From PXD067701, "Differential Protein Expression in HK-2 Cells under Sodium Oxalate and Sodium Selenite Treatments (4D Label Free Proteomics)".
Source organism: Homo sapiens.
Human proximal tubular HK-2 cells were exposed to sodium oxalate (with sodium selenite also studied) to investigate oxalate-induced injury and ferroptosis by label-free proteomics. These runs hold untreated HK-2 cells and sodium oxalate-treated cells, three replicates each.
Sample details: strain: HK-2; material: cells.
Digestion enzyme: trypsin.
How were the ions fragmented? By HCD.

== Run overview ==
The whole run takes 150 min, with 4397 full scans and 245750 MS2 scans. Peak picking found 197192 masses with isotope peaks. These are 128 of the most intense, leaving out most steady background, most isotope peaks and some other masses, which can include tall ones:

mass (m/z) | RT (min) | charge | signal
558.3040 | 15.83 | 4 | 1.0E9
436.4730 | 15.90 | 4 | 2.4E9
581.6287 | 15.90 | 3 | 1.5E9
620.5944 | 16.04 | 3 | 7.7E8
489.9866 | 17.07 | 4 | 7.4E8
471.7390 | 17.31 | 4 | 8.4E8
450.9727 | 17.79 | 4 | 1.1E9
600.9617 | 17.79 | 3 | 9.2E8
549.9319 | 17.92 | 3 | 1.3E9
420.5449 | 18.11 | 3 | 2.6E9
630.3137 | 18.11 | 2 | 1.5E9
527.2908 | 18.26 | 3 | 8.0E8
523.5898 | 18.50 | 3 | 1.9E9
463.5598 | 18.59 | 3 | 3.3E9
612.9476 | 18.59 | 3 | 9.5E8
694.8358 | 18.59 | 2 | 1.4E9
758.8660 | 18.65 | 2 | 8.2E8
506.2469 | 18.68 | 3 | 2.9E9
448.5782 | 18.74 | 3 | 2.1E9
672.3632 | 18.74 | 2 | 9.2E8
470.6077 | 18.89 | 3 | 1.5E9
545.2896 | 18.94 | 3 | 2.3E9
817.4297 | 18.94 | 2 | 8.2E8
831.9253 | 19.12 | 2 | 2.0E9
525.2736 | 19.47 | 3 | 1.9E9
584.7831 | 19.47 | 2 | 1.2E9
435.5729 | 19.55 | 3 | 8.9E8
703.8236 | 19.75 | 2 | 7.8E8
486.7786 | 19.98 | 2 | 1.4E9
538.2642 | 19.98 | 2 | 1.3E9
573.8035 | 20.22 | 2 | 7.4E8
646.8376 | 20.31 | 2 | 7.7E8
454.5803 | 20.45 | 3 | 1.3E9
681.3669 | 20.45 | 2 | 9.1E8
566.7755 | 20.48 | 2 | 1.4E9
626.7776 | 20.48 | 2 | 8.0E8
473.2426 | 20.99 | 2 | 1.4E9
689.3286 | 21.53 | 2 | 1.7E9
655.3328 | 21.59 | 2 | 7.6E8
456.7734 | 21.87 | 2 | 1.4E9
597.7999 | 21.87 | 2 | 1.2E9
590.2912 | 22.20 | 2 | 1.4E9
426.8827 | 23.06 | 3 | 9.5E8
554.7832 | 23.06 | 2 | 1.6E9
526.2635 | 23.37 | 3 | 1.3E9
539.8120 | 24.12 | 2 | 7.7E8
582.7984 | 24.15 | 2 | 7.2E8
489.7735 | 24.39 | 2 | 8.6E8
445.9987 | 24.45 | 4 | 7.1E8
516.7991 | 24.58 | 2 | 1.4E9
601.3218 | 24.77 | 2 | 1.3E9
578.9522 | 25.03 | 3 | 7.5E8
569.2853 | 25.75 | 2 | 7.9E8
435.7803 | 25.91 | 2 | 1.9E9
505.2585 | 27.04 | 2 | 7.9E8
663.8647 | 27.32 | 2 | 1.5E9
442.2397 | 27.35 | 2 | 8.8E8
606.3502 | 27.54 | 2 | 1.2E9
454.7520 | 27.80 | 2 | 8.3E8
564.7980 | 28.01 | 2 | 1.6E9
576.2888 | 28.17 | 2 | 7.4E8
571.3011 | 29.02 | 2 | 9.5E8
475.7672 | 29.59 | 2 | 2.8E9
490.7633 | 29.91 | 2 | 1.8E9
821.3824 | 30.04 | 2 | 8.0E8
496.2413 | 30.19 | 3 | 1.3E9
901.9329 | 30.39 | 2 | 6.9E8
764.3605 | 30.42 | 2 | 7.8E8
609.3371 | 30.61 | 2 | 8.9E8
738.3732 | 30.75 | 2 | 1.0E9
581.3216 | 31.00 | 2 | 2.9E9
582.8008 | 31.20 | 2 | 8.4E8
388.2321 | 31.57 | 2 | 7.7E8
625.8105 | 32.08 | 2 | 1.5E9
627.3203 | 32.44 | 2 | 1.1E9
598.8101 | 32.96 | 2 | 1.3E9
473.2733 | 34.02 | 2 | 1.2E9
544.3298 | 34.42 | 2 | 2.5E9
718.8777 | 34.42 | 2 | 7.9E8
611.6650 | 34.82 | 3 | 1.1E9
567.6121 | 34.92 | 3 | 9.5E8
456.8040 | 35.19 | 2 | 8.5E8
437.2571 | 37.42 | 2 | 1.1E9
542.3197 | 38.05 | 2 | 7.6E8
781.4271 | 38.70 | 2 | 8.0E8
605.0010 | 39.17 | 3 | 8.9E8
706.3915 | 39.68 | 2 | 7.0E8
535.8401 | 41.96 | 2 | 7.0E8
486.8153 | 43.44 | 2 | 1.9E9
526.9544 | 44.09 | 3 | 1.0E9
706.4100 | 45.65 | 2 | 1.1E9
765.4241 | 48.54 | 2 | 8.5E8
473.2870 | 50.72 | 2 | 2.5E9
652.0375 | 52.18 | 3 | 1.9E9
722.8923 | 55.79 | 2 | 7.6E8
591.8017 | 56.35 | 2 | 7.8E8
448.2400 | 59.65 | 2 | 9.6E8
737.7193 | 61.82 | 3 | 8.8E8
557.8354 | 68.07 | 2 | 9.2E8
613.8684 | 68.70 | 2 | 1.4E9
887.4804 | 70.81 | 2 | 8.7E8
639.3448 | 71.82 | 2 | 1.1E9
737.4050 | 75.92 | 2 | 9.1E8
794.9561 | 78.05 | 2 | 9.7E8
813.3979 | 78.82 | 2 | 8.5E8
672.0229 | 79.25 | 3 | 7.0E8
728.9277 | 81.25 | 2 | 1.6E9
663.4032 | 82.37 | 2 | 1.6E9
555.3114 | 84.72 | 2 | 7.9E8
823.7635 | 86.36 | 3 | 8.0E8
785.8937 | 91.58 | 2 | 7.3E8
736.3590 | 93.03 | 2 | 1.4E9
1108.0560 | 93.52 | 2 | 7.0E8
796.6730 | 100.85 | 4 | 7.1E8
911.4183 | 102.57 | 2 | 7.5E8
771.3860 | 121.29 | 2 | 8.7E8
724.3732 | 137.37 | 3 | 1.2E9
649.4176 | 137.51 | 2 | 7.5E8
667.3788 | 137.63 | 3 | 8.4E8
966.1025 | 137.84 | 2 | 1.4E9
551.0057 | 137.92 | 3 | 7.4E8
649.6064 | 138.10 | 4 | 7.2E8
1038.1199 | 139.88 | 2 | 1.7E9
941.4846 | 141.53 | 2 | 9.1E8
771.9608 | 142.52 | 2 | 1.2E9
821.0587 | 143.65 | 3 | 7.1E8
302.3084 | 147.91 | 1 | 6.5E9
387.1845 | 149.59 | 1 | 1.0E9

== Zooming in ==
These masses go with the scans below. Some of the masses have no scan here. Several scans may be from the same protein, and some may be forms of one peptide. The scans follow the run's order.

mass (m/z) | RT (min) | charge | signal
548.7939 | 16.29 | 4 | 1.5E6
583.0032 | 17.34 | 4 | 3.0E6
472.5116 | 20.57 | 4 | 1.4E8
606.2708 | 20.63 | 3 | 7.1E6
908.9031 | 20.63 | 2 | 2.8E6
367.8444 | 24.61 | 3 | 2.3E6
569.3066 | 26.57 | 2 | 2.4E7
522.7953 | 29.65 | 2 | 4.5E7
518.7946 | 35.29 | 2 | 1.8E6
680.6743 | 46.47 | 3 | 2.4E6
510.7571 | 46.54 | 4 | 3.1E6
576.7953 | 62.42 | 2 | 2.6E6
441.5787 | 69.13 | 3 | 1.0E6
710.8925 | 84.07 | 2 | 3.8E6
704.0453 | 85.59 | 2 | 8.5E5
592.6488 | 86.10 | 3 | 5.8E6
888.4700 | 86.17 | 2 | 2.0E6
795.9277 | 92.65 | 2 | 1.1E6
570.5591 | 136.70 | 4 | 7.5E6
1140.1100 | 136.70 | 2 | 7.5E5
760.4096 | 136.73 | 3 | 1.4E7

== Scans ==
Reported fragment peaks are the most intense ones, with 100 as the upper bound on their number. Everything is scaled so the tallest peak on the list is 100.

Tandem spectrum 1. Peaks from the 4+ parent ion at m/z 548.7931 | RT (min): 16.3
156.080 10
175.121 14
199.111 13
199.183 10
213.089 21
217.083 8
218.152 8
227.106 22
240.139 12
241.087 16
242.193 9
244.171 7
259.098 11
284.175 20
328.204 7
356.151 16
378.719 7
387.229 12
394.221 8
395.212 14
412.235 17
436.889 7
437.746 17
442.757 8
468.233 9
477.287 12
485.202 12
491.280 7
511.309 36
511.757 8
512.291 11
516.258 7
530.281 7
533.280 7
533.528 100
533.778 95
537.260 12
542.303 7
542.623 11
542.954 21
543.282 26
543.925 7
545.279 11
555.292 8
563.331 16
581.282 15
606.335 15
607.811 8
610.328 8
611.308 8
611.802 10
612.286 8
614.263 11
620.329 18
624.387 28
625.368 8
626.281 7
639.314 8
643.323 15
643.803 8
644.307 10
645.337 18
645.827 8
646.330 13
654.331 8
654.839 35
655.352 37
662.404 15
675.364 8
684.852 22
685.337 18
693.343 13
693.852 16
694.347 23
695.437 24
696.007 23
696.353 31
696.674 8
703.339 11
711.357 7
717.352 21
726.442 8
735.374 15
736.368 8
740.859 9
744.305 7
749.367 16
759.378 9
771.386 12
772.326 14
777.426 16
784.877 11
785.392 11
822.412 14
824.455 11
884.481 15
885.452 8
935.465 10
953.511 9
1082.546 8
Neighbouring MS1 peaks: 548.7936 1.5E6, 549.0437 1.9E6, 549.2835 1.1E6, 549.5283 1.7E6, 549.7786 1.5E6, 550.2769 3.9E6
Assignments:
* 284.175 = y(2) +HK
* 412.235 = y(3) +Q
* 511.309 = y(4) +V
* 624.387 = y(5) +L
* 695.437 = y(6) +A
* 824.455 = y(7) +E
* 953.511 = y(8) +E
* 1082.546 = y(9) +E
* 654.839 = y(11)²⁺ +PE
* 436.889 = y(11)³⁺
* 242.193 = b(2) +LK
* 378.719 = b(6)²⁺
* 884.481 = b(7) +Q
* 442.757 = b(7)²⁺
* 491.280 = b(8)²⁺ +P
* 620.329 = b(10)²⁺ +EE
* 684.852 = b(11)²⁺ +E
* 749.367 = b(12)²⁺ +E
* 784.877 = b(13)²⁺ +A
* 394.221 = y(3)-H2O
* 395.212 = y(3)-NH3
* 645.827 = y(11)-H2O²⁺
* 611.308 = b(10)-H2O²⁺
* 611.802 = b(10)-NH3²⁺
* 740.859 = b(12)-NH3²⁺
Peptide candidates:
* LKKEEQQPEEEEALVQHK (prob. 0.90)
Protein: WD repeat-containing protein 91 (WDR91, A4D1P6)

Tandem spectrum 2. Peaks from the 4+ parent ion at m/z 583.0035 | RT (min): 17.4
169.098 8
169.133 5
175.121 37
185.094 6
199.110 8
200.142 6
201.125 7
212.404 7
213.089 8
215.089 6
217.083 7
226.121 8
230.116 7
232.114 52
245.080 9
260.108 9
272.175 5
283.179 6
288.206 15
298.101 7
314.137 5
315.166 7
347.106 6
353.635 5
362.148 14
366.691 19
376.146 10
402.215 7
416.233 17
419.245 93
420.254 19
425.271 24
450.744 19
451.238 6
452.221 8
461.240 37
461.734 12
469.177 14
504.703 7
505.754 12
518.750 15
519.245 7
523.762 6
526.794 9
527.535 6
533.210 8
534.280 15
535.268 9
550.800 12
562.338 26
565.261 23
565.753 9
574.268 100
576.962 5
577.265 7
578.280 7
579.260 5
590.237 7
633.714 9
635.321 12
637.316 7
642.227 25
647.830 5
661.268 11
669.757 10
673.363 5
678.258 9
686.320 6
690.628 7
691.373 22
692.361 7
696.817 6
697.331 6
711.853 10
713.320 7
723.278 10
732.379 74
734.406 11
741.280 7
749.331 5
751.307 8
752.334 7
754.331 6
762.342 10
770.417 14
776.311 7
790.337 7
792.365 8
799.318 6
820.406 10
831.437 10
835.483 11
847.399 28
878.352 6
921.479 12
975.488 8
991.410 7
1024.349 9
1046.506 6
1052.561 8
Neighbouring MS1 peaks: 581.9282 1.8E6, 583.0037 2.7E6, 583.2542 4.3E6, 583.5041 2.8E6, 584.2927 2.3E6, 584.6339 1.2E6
Assignments:
* 175.121 = y(1) +R
* 419.245 = y(3) +PF
* 534.280 = y(4) +D
* 635.321 = y(5) +T
* 732.379 = y(6) +P
* 366.691 = y(6)²⁺
* 847.399 = y(7) +D
* 975.488 = y(8) +K
* 523.762 = y(9)²⁺ +A
* 696.817 = y(12)²⁺ +AC[Carbamidomethyl]D
* 754.331 = y(13)²⁺ +D
* 690.628 = y(18)³⁺
* 260.108 = b(2) +C[Carbamidomethyl]V
* 376.146 = b(6)²⁺
* 469.177 = b(8)²⁺ +AD
* 504.703 = b(9)²⁺ +A
* 642.227 = b(11)²⁺ +C[Carbamidomethyl]D
* 799.318 = b(14)²⁺ +AKD
* 533.210 = b(14)³⁺
* 402.215 = y(3)-NH3
* 232.114 = a(2)
* 314.137 = int DPT
* 315.166 = int DAK
* 347.106 = int DAC[Carbamidomethyl]
Peptide candidates:
* C[Carbamidomethyl]VC[Carbamidomethyl]HGHADAC[Carbamidomethyl]DAKDPTDPFR (prob. 0.99)
Protein: Laminin subunit alpha-5 (LAMA5, O15230)

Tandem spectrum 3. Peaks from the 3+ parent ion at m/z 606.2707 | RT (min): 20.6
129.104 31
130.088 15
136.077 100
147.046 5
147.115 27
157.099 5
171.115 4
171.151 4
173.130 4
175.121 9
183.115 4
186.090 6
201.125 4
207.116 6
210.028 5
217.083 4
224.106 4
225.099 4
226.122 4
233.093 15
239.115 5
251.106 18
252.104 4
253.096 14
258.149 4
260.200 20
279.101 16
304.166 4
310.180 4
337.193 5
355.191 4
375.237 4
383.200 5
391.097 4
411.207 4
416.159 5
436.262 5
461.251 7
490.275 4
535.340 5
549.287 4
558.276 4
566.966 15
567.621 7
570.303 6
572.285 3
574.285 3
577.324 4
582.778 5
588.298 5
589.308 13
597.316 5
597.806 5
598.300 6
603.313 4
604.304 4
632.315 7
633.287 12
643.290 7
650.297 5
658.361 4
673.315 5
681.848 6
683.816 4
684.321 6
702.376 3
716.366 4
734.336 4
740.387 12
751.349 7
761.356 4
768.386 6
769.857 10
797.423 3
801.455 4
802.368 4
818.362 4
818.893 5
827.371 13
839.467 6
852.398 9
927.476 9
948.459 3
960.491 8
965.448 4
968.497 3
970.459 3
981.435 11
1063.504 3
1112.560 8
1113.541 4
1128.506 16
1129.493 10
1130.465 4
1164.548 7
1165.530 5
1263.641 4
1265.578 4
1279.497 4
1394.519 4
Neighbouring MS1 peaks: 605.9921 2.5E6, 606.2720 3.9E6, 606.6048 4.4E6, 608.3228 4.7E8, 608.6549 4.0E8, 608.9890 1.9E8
Assignments:
* 147.115 = y(1) +K
* 260.200 = y(2) +I
* 650.297 = y(5) +C[Carbamidomethyl]DD
* 751.349 = y(6) +T
* 852.398 = y(7) +T
* 981.435 = y(8) +E
* 1128.506 = y(9) +F
* 1265.578 = y(10) +H
* 633.287 = y(10)²⁺
* 683.816 = y(11)²⁺ +T
* 734.336 = y(12)²⁺ +T
* 769.857 = y(13)²⁺ +A
* 827.371 = y(14)²⁺ +D
* 279.101 = b(2) +YD
* 129.104 = y(1)-H2O
* 130.088 = y(1)-NH3
* 818.362 = b(7)-H2O
* 251.106 = a(2)
* 391.097 = int C[Carbamidomethyl]DD
* 411.207 = int ATTH
* 136.077 = imm. Y
* 684.321 = y(11)²⁺ M+1
Peptide candidates:
* YDATTHFETTC[Carbamidomethyl]DDIK (prob. 0.99)
Protein: Rab GDP dissociation inhibitor beta (GDI2, P50395)

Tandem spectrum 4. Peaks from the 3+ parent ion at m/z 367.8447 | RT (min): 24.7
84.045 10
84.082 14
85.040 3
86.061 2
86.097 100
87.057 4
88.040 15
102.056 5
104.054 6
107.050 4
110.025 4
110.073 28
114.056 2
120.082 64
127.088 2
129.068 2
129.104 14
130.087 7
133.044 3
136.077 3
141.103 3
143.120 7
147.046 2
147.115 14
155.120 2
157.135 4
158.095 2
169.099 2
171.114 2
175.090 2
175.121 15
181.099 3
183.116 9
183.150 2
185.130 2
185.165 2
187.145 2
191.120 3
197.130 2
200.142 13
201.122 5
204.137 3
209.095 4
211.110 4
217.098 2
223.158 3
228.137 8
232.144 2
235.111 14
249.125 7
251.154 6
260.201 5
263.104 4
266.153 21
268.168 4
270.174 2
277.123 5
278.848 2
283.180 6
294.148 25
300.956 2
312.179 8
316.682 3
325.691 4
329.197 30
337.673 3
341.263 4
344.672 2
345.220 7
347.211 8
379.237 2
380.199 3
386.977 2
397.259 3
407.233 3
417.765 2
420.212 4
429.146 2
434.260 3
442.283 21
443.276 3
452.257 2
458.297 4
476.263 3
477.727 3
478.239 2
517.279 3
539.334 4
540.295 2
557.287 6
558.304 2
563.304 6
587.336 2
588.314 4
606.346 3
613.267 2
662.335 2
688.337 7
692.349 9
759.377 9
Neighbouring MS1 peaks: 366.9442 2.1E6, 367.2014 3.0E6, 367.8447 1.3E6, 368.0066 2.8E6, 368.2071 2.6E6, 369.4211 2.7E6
Assignments:
* 175.121 = y(1) +R
* 434.260 = y(3) +MK
* 563.304 = y(4) +E
* 692.349 = y(5) +E
* 420.212 = y(6)²⁺ +F
* 477.727 = y(7)²⁺ +D
* 263.104 = b(2) +FD
* 158.095 = y(1)-NH3
* 337.673 = y(5)-H2O²⁺
* 235.111 = a(2)
* 84.045 = imm. E-H2O
* 84.082 = imm. K-NH3
* 88.040 = imm. D
* 102.056 = imm. E
* 104.054 = imm. M
* 120.082 = imm. F
Peptide candidates:
* FDFEEMKR (prob. 0.90)
Protein: Rab GDP dissociation inhibitor beta (GDI2, P50395)

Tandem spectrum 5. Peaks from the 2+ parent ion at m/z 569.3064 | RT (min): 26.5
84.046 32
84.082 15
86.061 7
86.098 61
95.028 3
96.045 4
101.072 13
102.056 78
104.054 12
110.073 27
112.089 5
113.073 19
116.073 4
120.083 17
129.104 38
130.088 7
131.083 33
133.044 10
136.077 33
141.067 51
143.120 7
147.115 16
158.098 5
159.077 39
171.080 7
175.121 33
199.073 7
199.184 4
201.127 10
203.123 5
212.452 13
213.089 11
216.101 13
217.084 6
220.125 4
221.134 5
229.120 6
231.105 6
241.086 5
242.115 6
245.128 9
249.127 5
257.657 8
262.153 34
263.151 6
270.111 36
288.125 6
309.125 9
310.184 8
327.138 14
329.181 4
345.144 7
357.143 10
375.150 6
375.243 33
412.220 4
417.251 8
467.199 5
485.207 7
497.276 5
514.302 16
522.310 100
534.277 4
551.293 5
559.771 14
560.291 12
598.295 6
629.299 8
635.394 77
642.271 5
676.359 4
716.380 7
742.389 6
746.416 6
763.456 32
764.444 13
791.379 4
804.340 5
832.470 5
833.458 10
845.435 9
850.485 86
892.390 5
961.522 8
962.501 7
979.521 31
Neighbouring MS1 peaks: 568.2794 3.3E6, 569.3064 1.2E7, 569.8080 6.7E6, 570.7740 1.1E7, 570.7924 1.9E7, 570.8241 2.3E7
Assignments:
* 175.121 = y(1) +R
* 262.153 = y(2) +S
* 375.243 = y(3) +I
* 522.310 = y(4) +F
* 635.394 = y(5) +I
* 763.456 = y(6) +Q
* 850.485 = y(7) +S
* 979.521 = y(8) +E
* 159.077 = b(2) +GT
* 288.125 = b(3) +E
* 375.150 = b(4) +S
* 245.128 = y(2)-NH3
* 746.416 = y(6)-NH3
* 832.470 = y(7)-H2O
* 833.458 = y(7)-NH3
* 961.522 = y(8)-H2O
* 962.501 = y(8)-NH3
* 141.067 = b(2)-H2O
* 270.111 = b(3)-H2O
* 357.143 = b(4)-H2O
* 485.207 = b(5)-H2O
* 598.295 = b(6)-H2O
* 131.083 = a(2)
* 560.291 = precursor-H2O²⁺
* 199.073 = int ES-H2O
* 201.127 = int IS
* 216.101 = int SQ
* 217.084 = int ES
* 345.144 = int ESQ
* 84.046 = imm. E-H2O
* 86.098 = imm. L/I
* 101.072 = imm. Q
* 102.056 = imm. E
* 112.089 = imm. R-NH3
* 120.083 = imm. F
Peptide candidates:
* GTESQIFISR (prob. 0.99)
Protein: Rab GDP dissociation inhibitor beta (GDI2, P50395)

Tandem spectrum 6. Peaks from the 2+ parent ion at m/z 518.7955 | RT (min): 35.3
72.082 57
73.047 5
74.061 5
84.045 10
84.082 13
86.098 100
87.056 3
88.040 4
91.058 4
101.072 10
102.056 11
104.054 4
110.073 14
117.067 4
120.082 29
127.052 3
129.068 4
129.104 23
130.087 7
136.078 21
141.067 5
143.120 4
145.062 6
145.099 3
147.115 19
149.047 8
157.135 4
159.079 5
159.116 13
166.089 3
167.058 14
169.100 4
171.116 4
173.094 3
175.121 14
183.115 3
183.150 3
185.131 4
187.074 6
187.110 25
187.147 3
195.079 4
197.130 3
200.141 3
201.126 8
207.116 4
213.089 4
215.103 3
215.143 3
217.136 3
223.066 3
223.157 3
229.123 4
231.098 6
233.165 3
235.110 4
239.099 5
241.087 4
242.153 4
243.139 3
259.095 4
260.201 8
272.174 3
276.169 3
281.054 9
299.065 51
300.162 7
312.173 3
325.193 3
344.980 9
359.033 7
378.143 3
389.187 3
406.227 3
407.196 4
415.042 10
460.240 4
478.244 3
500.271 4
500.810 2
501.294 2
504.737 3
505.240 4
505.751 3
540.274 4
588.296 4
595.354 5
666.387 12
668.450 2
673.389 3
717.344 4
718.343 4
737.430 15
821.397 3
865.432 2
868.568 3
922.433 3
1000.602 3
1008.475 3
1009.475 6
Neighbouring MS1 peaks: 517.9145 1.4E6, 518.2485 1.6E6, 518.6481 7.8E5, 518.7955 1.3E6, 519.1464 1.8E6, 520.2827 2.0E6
Assignments:
* 147.115 = y(1) +K
* 260.201 = y(2) +L
* 595.354 = y(5) +YTA
* 666.387 = y(6) +A
* 737.430 = y(7) +A
* 187.074 = b(2) +AD
* 300.162 = b(3) +L
* 129.104 = y(1)-H2O
* 130.087 = y(1)-NH3
* 159.079 = a(2)
* 407.196 = int AAYT
* 74.061 = imm. T
* 84.082 = imm. K-NH3
* 86.098 = imm. L/I
* 88.040 = imm. D
* 136.078 = imm. Y
Peptide candidates:
* ADLAAYTALK (prob. 0.85)
* other (prob. 0.15)
Protein: Laminin subunit alpha-5 (LAMA5, O15230)

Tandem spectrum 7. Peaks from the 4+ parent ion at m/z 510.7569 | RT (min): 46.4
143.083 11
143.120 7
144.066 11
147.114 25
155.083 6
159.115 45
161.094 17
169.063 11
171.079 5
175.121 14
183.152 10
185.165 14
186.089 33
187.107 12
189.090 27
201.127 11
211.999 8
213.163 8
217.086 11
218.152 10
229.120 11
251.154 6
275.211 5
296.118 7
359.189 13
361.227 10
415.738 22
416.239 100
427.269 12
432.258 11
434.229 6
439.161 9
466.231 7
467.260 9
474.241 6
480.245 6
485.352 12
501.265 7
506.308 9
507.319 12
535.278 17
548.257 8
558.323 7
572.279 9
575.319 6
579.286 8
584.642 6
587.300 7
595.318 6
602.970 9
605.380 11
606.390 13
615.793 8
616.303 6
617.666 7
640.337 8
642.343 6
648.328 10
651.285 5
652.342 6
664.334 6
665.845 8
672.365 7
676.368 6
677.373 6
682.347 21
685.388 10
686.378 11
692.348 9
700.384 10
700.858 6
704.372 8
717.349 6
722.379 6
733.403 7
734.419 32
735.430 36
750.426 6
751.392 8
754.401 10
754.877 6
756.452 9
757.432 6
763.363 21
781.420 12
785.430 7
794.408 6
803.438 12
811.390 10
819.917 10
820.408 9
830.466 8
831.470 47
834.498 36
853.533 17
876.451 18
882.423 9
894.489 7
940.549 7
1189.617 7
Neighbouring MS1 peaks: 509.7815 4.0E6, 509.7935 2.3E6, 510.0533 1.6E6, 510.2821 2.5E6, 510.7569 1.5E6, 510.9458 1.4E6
Assignments:
* 175.121 = y(1) +R
* 361.227 = y(3) +SV
* 432.258 = y(4) +A
* 648.328 = y(6) +SE
* 763.363 = y(7) +D
* 876.451 = y(8) +L
* 665.845 = y(12)²⁺
* 722.379 = y(13)²⁺ +L
* 217.086 = b(2) +DT
* 572.279 = y(10)-NH3²⁺
* 189.090 = a(2)
Peptide candidates:
* DTQDHLAVFHLDSEASVR (prob. 0.90)
Protein: Laminin subunit alpha-5 (LAMA5, O15230)

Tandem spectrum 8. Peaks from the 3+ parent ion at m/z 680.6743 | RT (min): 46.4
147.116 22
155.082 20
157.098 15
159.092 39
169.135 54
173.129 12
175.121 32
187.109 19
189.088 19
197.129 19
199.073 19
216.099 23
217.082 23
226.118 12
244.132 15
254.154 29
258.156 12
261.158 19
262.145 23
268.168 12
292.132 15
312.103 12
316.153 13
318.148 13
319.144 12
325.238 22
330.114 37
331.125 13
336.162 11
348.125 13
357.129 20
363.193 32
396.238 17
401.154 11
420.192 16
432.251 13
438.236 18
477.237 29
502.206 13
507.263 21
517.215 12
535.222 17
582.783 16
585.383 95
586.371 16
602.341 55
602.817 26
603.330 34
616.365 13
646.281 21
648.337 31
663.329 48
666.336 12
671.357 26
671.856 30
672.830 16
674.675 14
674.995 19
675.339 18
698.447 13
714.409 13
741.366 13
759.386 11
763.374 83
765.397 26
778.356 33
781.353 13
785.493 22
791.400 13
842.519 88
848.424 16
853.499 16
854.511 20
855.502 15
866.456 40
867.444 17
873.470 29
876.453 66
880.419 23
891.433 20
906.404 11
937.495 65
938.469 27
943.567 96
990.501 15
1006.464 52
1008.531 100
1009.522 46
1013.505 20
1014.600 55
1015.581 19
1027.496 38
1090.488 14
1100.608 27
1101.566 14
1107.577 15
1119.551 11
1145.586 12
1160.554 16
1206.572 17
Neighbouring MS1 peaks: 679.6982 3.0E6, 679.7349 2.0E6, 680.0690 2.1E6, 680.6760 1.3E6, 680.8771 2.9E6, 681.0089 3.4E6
The same neutral mass as scan 7, in a different charge state and at about the same time. The peaks in common include that scan's b(2), y(1), y(4), y(6), y(7) and y(8).
Assignments:
* 175.121 = y(1) +R
* 432.251 = y(4) +ASV
* 648.337 = y(6) +SE
* 763.374 = y(7) +D
* 876.453 = y(8) +L
* 1013.505 = y(9) +H
* 507.263 = y(9)²⁺
* 1160.554 = y(10) +F
* 848.424 = y(15)²⁺
* 217.082 = b(2) +DT
* 781.353 = b(7)
* 880.419 = b(8) +V
* 1027.496 = b(9) +F
* 582.783 = b(10)²⁺ +H
* 316.153 = y(6)-NH3²⁺
* 199.073 = b(2)-H2O
* 189.088 = a(2)
* 674.675 = precursor-H2O³⁺
* 674.995 = precursor-NH3³⁺
Peptide candidates:
* DTQDHLAVFHLDSEASVR (prob. 0.99)
Protein: Laminin subunit alpha-5 (LAMA5, O15230)
Apparently also in the isolation window: VGPVAATYPMLNK, charge 2, m/z 680.88; its peaks: b(2) 157.098, b(3) 254.154, y(2) 261.158, y(5) 602.341, y(6) 765.397, y(7) 866.456, y(9) 1008.531

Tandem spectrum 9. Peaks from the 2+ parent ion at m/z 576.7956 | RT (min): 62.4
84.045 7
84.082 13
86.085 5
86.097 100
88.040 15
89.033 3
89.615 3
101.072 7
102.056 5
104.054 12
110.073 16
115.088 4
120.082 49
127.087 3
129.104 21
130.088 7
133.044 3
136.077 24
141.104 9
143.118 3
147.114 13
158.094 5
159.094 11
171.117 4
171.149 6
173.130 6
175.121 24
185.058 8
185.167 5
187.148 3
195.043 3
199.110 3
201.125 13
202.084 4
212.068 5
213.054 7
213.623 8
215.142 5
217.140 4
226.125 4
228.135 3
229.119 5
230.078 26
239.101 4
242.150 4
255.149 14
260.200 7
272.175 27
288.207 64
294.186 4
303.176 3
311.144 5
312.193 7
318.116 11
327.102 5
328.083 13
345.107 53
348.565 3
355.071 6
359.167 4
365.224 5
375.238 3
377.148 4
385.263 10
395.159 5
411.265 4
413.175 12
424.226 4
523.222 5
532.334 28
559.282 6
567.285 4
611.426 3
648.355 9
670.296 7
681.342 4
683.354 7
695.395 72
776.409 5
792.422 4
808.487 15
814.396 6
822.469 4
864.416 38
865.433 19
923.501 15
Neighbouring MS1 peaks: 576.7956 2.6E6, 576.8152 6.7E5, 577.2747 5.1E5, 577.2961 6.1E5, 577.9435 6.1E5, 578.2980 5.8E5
Assignments:
* 175.121 = y(1) +R
* 272.175 = y(2) +P
* 385.263 = y(3) +I
* 532.334 = y(4) +F
* 695.395 = y(5) +Y
* 808.487 = y(6) +I
* 923.501 = y(7) +D
* 230.078 = b(2) +DN
* 345.107 = b(3) +D
* 158.094 = y(1)-NH3
* 255.149 = y(2)-NH3
* 212.068 = b(2)-H2O
* 213.054 = b(2)-NH3
* 327.102 = b(3)-H2O
* 328.083 = b(3)-NH3
* 88.040 = a(1)
* 202.084 = a(2)
* 201.125 = int DI-CO
* 229.119 = int DI
* 311.144 = int YF
* 424.226 = int IYF
* 86.097 = imm. L/I
* 120.082 = imm. F
* 136.077 = imm. Y
Peptide candidates:
* DNDIYFIPR (prob. 0.99)
Protein: Lysine-specific demethylase 9 (RSBN1, Q5VWQ0) (or a close relative)

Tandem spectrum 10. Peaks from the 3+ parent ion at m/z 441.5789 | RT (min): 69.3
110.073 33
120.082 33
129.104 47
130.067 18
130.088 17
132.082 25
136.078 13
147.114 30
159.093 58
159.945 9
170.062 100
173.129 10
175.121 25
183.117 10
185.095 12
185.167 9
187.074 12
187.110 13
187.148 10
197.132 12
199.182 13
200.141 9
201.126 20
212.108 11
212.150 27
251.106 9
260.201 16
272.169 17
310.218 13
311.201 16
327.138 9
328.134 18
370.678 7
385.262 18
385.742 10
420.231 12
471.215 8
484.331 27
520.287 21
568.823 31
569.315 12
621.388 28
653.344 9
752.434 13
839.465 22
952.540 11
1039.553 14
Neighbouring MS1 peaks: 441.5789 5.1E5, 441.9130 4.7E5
Assignments:
* 175.121 = y(1) +R
* 272.169 = y(2) +P
* 385.262 = y(3) +L
* 484.331 = y(4) +V
* 621.388 = y(5) +H
* 311.201 = y(5)²⁺
* 752.434 = y(6) +M
* 839.465 = y(7) +S
* 420.231 = y(7)²⁺
* 952.540 = y(8) +L
* 1039.553 = y(9) +S
* 520.287 = y(9)²⁺
* 568.823 = y(10)²⁺ +P
* 310.218 = int VLP
* 110.073 = imm. H
* 159.093 = imm. W
Peptide candidates:
* WPSLSMHVLPR (prob. 0.99)
Protein: Laminin subunit alpha-5 (LAMA5, O15230)

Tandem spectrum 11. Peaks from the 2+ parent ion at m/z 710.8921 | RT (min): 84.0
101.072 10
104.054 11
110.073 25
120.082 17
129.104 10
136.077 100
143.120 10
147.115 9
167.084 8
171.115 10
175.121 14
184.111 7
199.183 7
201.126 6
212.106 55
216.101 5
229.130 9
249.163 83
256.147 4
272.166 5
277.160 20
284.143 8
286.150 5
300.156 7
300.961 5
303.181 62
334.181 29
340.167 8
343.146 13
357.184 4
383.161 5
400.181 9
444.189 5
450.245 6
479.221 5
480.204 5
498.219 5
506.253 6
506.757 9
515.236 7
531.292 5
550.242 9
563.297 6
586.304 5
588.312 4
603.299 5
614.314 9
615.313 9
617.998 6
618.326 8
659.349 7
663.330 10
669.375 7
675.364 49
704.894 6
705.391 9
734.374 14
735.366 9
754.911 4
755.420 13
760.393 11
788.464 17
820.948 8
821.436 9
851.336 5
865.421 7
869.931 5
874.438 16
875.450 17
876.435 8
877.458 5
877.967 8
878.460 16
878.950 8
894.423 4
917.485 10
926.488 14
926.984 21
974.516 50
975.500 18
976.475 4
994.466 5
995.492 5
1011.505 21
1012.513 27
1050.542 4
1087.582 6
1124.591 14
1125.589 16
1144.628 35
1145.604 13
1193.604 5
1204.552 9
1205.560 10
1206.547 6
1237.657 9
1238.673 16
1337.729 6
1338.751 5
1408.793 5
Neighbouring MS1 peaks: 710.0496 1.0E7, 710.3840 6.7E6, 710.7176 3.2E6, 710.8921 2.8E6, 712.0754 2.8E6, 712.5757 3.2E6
Assignments:
* 175.121 = y(1) +R
* 450.245 = y(4) +GFA
* 675.364 = y(6) +PQ
* 788.464 = y(7) +L
* 917.485 = y(8) +E
* 974.516 = y(9) +G
* 1087.582 = y(10) +L
* 1144.628 = y(11) +G
* 277.160 = b(2) +LY
* 334.181 = b(3) +G
* 229.130 = y(2)-NH3
* 615.313 = b(6)-H2O
* 1011.505 = b(10)-NH3
* 249.163 = a(2)
* 300.156 = int LGE
* 357.184 = int GLGE
* 101.072 = imm. Q
* 120.082 = imm. F
* 136.077 = imm. Y
* 1012.513 = b(10)-NH3 M+1
Peptide candidates:
* LYGLGELPQGFAR (prob. 0.99)
Protein: Rab GDP dissociation inhibitor beta (GDI2, P50395) (or a close relative)

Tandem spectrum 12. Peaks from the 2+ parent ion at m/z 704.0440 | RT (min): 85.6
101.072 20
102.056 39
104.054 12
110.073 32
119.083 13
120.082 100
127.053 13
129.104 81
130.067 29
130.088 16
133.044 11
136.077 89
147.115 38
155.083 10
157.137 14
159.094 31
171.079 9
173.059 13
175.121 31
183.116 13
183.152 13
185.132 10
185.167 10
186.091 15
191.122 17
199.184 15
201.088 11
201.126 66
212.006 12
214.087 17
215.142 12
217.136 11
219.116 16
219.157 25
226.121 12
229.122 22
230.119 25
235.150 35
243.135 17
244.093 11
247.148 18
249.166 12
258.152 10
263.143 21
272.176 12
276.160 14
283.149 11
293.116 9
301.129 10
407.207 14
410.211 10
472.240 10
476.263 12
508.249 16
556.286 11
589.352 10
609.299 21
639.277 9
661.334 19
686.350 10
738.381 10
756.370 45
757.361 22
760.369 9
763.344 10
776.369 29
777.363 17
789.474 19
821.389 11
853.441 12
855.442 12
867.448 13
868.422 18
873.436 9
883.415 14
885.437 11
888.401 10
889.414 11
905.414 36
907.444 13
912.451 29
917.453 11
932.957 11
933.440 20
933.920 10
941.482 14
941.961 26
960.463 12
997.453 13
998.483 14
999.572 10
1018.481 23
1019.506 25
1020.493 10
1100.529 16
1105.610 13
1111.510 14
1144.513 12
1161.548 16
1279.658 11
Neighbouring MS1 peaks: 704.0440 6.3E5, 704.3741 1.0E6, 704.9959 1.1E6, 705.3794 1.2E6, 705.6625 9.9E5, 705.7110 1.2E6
Assignments: nothing assigned
Peptide candidates: no peptide assigned

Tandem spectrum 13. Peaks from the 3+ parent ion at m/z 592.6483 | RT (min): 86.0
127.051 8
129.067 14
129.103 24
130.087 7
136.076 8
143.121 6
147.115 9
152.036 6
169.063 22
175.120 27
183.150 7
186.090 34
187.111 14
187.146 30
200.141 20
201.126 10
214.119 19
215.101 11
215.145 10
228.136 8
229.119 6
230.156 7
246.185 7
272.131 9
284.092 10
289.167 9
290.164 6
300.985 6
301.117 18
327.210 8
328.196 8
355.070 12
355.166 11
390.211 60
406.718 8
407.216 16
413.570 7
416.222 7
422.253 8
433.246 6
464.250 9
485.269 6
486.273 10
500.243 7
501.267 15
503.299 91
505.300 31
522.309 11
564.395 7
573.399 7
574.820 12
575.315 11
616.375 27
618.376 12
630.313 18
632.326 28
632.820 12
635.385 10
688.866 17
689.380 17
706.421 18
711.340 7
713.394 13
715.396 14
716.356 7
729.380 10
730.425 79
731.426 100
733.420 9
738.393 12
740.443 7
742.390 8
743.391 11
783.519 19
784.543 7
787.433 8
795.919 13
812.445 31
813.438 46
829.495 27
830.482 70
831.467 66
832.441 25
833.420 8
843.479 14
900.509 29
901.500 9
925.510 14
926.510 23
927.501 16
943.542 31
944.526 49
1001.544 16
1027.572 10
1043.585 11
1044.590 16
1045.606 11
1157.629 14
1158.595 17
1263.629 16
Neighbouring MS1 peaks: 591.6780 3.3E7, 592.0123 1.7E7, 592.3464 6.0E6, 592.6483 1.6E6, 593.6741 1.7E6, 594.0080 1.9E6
Assignments:
* 175.120 = y(1) +R
* 522.309 = y(4) +ALY
* 635.385 = y(5) +L
* 706.421 = y(6) +A
* 843.479 = y(7) +H
* 422.253 = y(7)²⁺
* 900.509 = y(8) +G
* 1001.544 = y(9) +T
* 574.820 = y(10)²⁺ +F
* 1263.629 = y(11) +D
* 632.326 = y(11)²⁺
* 688.866 = y(12)²⁺ +I
* 738.393 = y(13)²⁺ +V
* 795.919 = y(14)²⁺ +D
* 186.090 = b(2) +GQ
* 301.117 = b(3) +D
* 169.063 = b(2)-NH3
* 284.092 = b(3)-NH3
* 136.076 = imm. Y
Peptide candidates:
* GQDVIDFTGHALALYR (prob. 0.99)
Protein: Rab GDP dissociation inhibitor beta (GDI2, P50395) (or a close relative)

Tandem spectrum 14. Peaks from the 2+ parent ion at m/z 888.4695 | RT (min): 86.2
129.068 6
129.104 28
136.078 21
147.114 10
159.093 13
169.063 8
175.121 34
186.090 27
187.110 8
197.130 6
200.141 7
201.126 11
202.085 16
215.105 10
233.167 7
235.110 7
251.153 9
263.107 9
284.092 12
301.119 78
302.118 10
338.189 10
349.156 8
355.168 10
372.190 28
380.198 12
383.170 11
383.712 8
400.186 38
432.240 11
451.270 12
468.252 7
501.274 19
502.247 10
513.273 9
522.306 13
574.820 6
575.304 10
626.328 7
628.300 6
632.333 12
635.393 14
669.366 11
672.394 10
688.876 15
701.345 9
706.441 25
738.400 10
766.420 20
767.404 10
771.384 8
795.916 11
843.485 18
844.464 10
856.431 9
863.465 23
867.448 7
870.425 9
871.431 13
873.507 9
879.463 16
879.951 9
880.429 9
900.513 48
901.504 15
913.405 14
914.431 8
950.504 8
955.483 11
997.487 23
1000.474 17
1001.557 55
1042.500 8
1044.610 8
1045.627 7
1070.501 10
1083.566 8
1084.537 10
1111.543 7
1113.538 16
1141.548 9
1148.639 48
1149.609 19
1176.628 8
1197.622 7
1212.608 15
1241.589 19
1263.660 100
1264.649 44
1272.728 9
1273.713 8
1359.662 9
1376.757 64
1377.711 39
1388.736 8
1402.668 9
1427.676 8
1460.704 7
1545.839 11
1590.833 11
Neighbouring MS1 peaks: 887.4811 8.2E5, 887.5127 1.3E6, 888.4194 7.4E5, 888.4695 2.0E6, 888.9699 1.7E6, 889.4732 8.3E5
The same neutral mass as scan 13, in a different charge state and at about the same time. Recurring here: scan 13's y(7), y(8), y(9), y(10)²⁺, y(11)²⁺, y(12)²⁺, y(13)²⁺ and y(14)²⁺.
Assignments:
* 175.121 = y(1) +R
* 338.189 = y(2) +Y
* 451.270 = y(3) +L
* 522.306 = y(4) +A
* 635.393 = y(5) +L
* 706.441 = y(6) +A
* 843.485 = y(7) +H
* 900.513 = y(8) +G
* 1001.557 = y(9) +T
* 501.274 = y(9)²⁺
* 1148.639 = y(10) +F
* 574.820 = y(10)²⁺
* 1263.660 = y(11) +D
* 632.333 = y(11)²⁺
* 1376.757 = y(12) +I
* 688.876 = y(12)²⁺
* 738.400 = y(13)²⁺ +V
* 1590.833 = y(14) +D
* 795.916 = y(14)²⁺
* 186.090 = b(2) +GQ
* 301.119 = b(3) +D
* 400.186 = b(4) +V
* 513.273 = b(5) +I
* 628.300 = b(6) +D
* 1070.501 = b(10)
* 1141.548 = b(11) +A
* 169.063 = b(2)-NH3
* 284.092 = b(3)-NH3
* 372.190 = a(4)
* 1042.500 = a(10)
* 1113.538 = a(11)
* 879.463 = precursor-H2O²⁺
* 879.951 = precursor-NH3²⁺
* 187.110 = int DV-CO
* 215.105 = int DV
* 235.110 = int DF-CO
* 263.107 = int DF
* 136.078 = imm. Y
Peptide candidates:
* GQDVIDFTGHALALYR (prob. 0.99)
Protein: Rab GDP dissociation inhibitor beta (GDI2, P50395) (or a close relative)

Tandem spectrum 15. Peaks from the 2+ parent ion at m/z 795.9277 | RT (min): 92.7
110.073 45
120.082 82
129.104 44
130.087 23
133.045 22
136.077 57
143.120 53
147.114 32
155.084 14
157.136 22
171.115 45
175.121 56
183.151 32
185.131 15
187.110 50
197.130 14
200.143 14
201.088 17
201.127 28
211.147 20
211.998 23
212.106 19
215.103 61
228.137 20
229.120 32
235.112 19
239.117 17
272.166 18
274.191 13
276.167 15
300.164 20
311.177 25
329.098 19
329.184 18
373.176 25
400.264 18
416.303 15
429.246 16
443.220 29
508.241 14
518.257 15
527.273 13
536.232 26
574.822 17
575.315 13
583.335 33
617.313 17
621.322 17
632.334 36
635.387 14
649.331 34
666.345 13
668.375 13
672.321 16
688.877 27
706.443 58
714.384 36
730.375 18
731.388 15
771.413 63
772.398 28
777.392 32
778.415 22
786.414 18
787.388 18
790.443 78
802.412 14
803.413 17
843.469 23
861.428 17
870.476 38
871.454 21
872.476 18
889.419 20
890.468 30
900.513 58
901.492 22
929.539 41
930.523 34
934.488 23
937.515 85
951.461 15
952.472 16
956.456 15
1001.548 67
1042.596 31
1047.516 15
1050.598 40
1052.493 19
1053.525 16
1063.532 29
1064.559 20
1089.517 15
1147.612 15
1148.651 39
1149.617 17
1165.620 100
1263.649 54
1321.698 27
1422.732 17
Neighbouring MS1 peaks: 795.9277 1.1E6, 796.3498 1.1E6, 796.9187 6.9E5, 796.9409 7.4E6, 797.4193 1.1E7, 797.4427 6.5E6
Compared with scan 13, the neutral mass is about 185.08 Da lighter. Recurring here: scan 13's y(5), y(7), y(8), y(9), y(10)²⁺, y(11), y(11)²⁺ and y(12)²⁺.
Assignments:
* 175.121 = y(1) +R
* 635.387 = y(5)
* 706.443 = y(6) +A
* 843.469 = y(7) +H
* 900.513 = y(8) +G
* 1001.548 = y(9) +T
* 1148.651 = y(10) +F
* 574.822 = y(10)²⁺
* 1263.649 = y(11) +D
* 632.334 = y(11)²⁺
* 688.877 = y(12)²⁺ +I
* 215.103 = b(2) +DV
* 443.220 = b(4) +ID
* 956.456 = b(9)
* 187.110 = a(2)
* 110.073 = imm. H
* 120.082 = imm. F
* 136.077 = imm. Y
Peptide candidates:
* DVIDFTGHALALYR (prob. 0.99)
Protein: Rab GDP dissociation inhibitor beta (GDI2, P50395) (or a close relative)

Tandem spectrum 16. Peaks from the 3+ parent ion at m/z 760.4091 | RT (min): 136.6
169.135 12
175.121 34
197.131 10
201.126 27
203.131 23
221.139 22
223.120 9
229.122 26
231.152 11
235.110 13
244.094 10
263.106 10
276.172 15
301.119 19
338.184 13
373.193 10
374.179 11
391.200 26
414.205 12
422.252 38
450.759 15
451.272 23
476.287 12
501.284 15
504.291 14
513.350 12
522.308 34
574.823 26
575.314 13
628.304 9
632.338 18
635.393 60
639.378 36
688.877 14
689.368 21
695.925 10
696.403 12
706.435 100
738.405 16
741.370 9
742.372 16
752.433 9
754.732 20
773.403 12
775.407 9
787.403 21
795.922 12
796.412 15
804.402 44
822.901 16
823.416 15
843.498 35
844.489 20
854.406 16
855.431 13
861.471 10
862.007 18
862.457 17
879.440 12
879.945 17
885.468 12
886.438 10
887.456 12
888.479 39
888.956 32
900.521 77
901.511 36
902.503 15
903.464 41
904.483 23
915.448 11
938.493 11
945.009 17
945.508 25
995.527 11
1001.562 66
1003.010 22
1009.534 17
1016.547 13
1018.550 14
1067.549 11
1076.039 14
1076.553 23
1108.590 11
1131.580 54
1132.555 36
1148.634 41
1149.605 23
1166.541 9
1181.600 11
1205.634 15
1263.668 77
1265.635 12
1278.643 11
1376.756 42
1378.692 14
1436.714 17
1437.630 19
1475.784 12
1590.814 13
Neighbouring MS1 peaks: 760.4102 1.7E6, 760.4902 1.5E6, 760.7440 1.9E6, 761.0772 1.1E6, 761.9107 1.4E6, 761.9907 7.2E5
Relative to scan 14, this peptide measures about 503.28 Da heavier. Shared peaks include that scan's y(10)²⁺, y(11), y(11)²⁺, y(12), y(12)²⁺, y(13)²⁺, y(14) and y(14)²⁺. Shifted by that mass: that scan's b(2) to 689.368 (b(6) here), b(3) to 804.402 (b(7) here), b(4) to 903.464 (b(8) here), b(5) to 1016.547 (b(9) here), b(6) to 1131.580 (b(10) here).
Assignments:
* 175.121 = y(1) +R
* 338.184 = y(2) +Y
* 451.272 = y(3) +L
* 522.308 = y(4) +A
* 635.393 = y(5) +L
* 706.435 = y(6) +A
* 843.498 = y(7) +H
* 422.252 = y(7)²⁺
* 900.521 = y(8) +G
* 450.759 = y(8)²⁺
* 1001.562 = y(9) +T
* 501.284 = y(9)²⁺
* 1148.634 = y(10) +F
* 574.823 = y(10)²⁺
* 1263.668 = y(11) +D
* 632.338 = y(11)²⁺
* 1376.756 = y(12) +I
* 688.877 = y(12)²⁺
* 1475.784 = y(13) +V
* 738.405 = y(13)²⁺
* 1590.814 = y(14) +D
* 795.922 = y(14)²⁺
* 888.479 = y(16)²⁺ +GQ
* 945.009 = y(17)²⁺ +L
* 1076.039 = y(19)²⁺ +FD
* 276.172 = b(2) +KF
* 391.200 = b(3) +D
* 504.291 = b(4) +L
* 689.368 = b(6) +GQ
* 804.402 = b(7) +D
* 903.464 = b(8) +V
* 1016.547 = b(9) +I
* 1131.580 = b(10) +D
* 1278.643 = b(11) +F
* 1436.714 = b(13) +TG
* 822.901 = b(15)²⁺ +HA
* 879.440 = b(16)²⁺ +L
* 787.403 = y(14)-NH3²⁺
* 879.945 = y(16)-NH3²⁺
* 1067.549 = y(19)-NH3²⁺
* 373.193 = b(3)-H2O
* 374.179 = b(3)-NH3
* 885.468 = b(8)-H2O
* 886.438 = b(8)-NH3
* 754.732 = precursor-NH3³⁺
* 201.126 = int DL-CO
* 229.122 = int DL
* 235.110 = int FD-CO
* 244.094 = int QD
* 263.106 = int FD
* 301.119 = int GQD
* 414.205 = int DLGQ
* 945.508 = y(17)²⁺ M+1
Peptide candidates:
* KFDLGQDVIDFTGHALALYR (prob. 0.99)
Protein: Rab GDP dissociation inhibitor beta (GDI2, P50395) (or a close relative)

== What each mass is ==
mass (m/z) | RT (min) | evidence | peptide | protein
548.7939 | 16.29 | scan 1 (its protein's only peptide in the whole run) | LKKEEQQPEEEEALVQHK | WDR91 (rests on one peptide)
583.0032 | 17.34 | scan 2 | C[Carbamidomethyl]VC[Carbamidomethyl]HGHADAC[Carbamidomethyl]DAKDPTDPFR | LAMA5
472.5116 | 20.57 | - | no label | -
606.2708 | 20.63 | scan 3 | YDATTHFETTC[Carbamidomethyl]DDIK | GDI2
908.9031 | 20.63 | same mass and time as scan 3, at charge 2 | YDATTHFETTC[Carbamidomethyl]DDIK | GDI2
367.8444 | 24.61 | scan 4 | FDFEEMKR | GDI2
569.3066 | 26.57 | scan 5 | GTESQIFISR | GDI2
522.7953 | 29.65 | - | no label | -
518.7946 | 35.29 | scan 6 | ADLAAYTALK | LAMA5
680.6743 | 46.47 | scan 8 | DTQDHLAVFHLDSEASVR | LAMA5
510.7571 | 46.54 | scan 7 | DTQDHLAVFHLDSEASVR | LAMA5
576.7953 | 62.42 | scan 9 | DNDIYFIPR | RSBN1 (or a close relative)
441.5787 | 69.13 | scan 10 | WPSLSMHVLPR | LAMA5
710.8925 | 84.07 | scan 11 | LYGLGELPQGFAR | GDI2 (or a close relative)
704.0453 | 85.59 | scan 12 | no label | -
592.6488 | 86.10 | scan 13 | GQDVIDFTGHALALYR | GDI2 (or a close relative)
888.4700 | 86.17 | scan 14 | GQDVIDFTGHALALYR | GDI2 (or a close relative)
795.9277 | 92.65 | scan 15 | DVIDFTGHALALYR | GDI2 (or a close relative)
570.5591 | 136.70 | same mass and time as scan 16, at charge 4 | KFDLGQDVIDFTGHALALYR | GDI2 (or a close relative)
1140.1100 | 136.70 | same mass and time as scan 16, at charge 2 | KFDLGQDVIDFTGHALALYR | GDI2 (or a close relative)
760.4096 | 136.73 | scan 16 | KFDLGQDVIDFTGHALALYR | GDI2 (or a close relative)

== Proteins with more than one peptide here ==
- Scans 2, 6, 7, 8 and 10: 4 peptides of Laminin subunit alpha-5 (LAMA5, O15230). These scans cover residues 300-319, 1157-1174, 2754-2763 and 3363-3373 of its 3695 residues.
- Scans 3, 4, 5, 11, 13, 14, 15 and 16: 7 peptides of Rab GDP dissociation inhibitor beta (GDI2, P50395). These scans cover residues 174-193, 228-240, 393-402, 404-418 and 429-436 of its 445 residues. 4 of the peptides could also come from a close relative.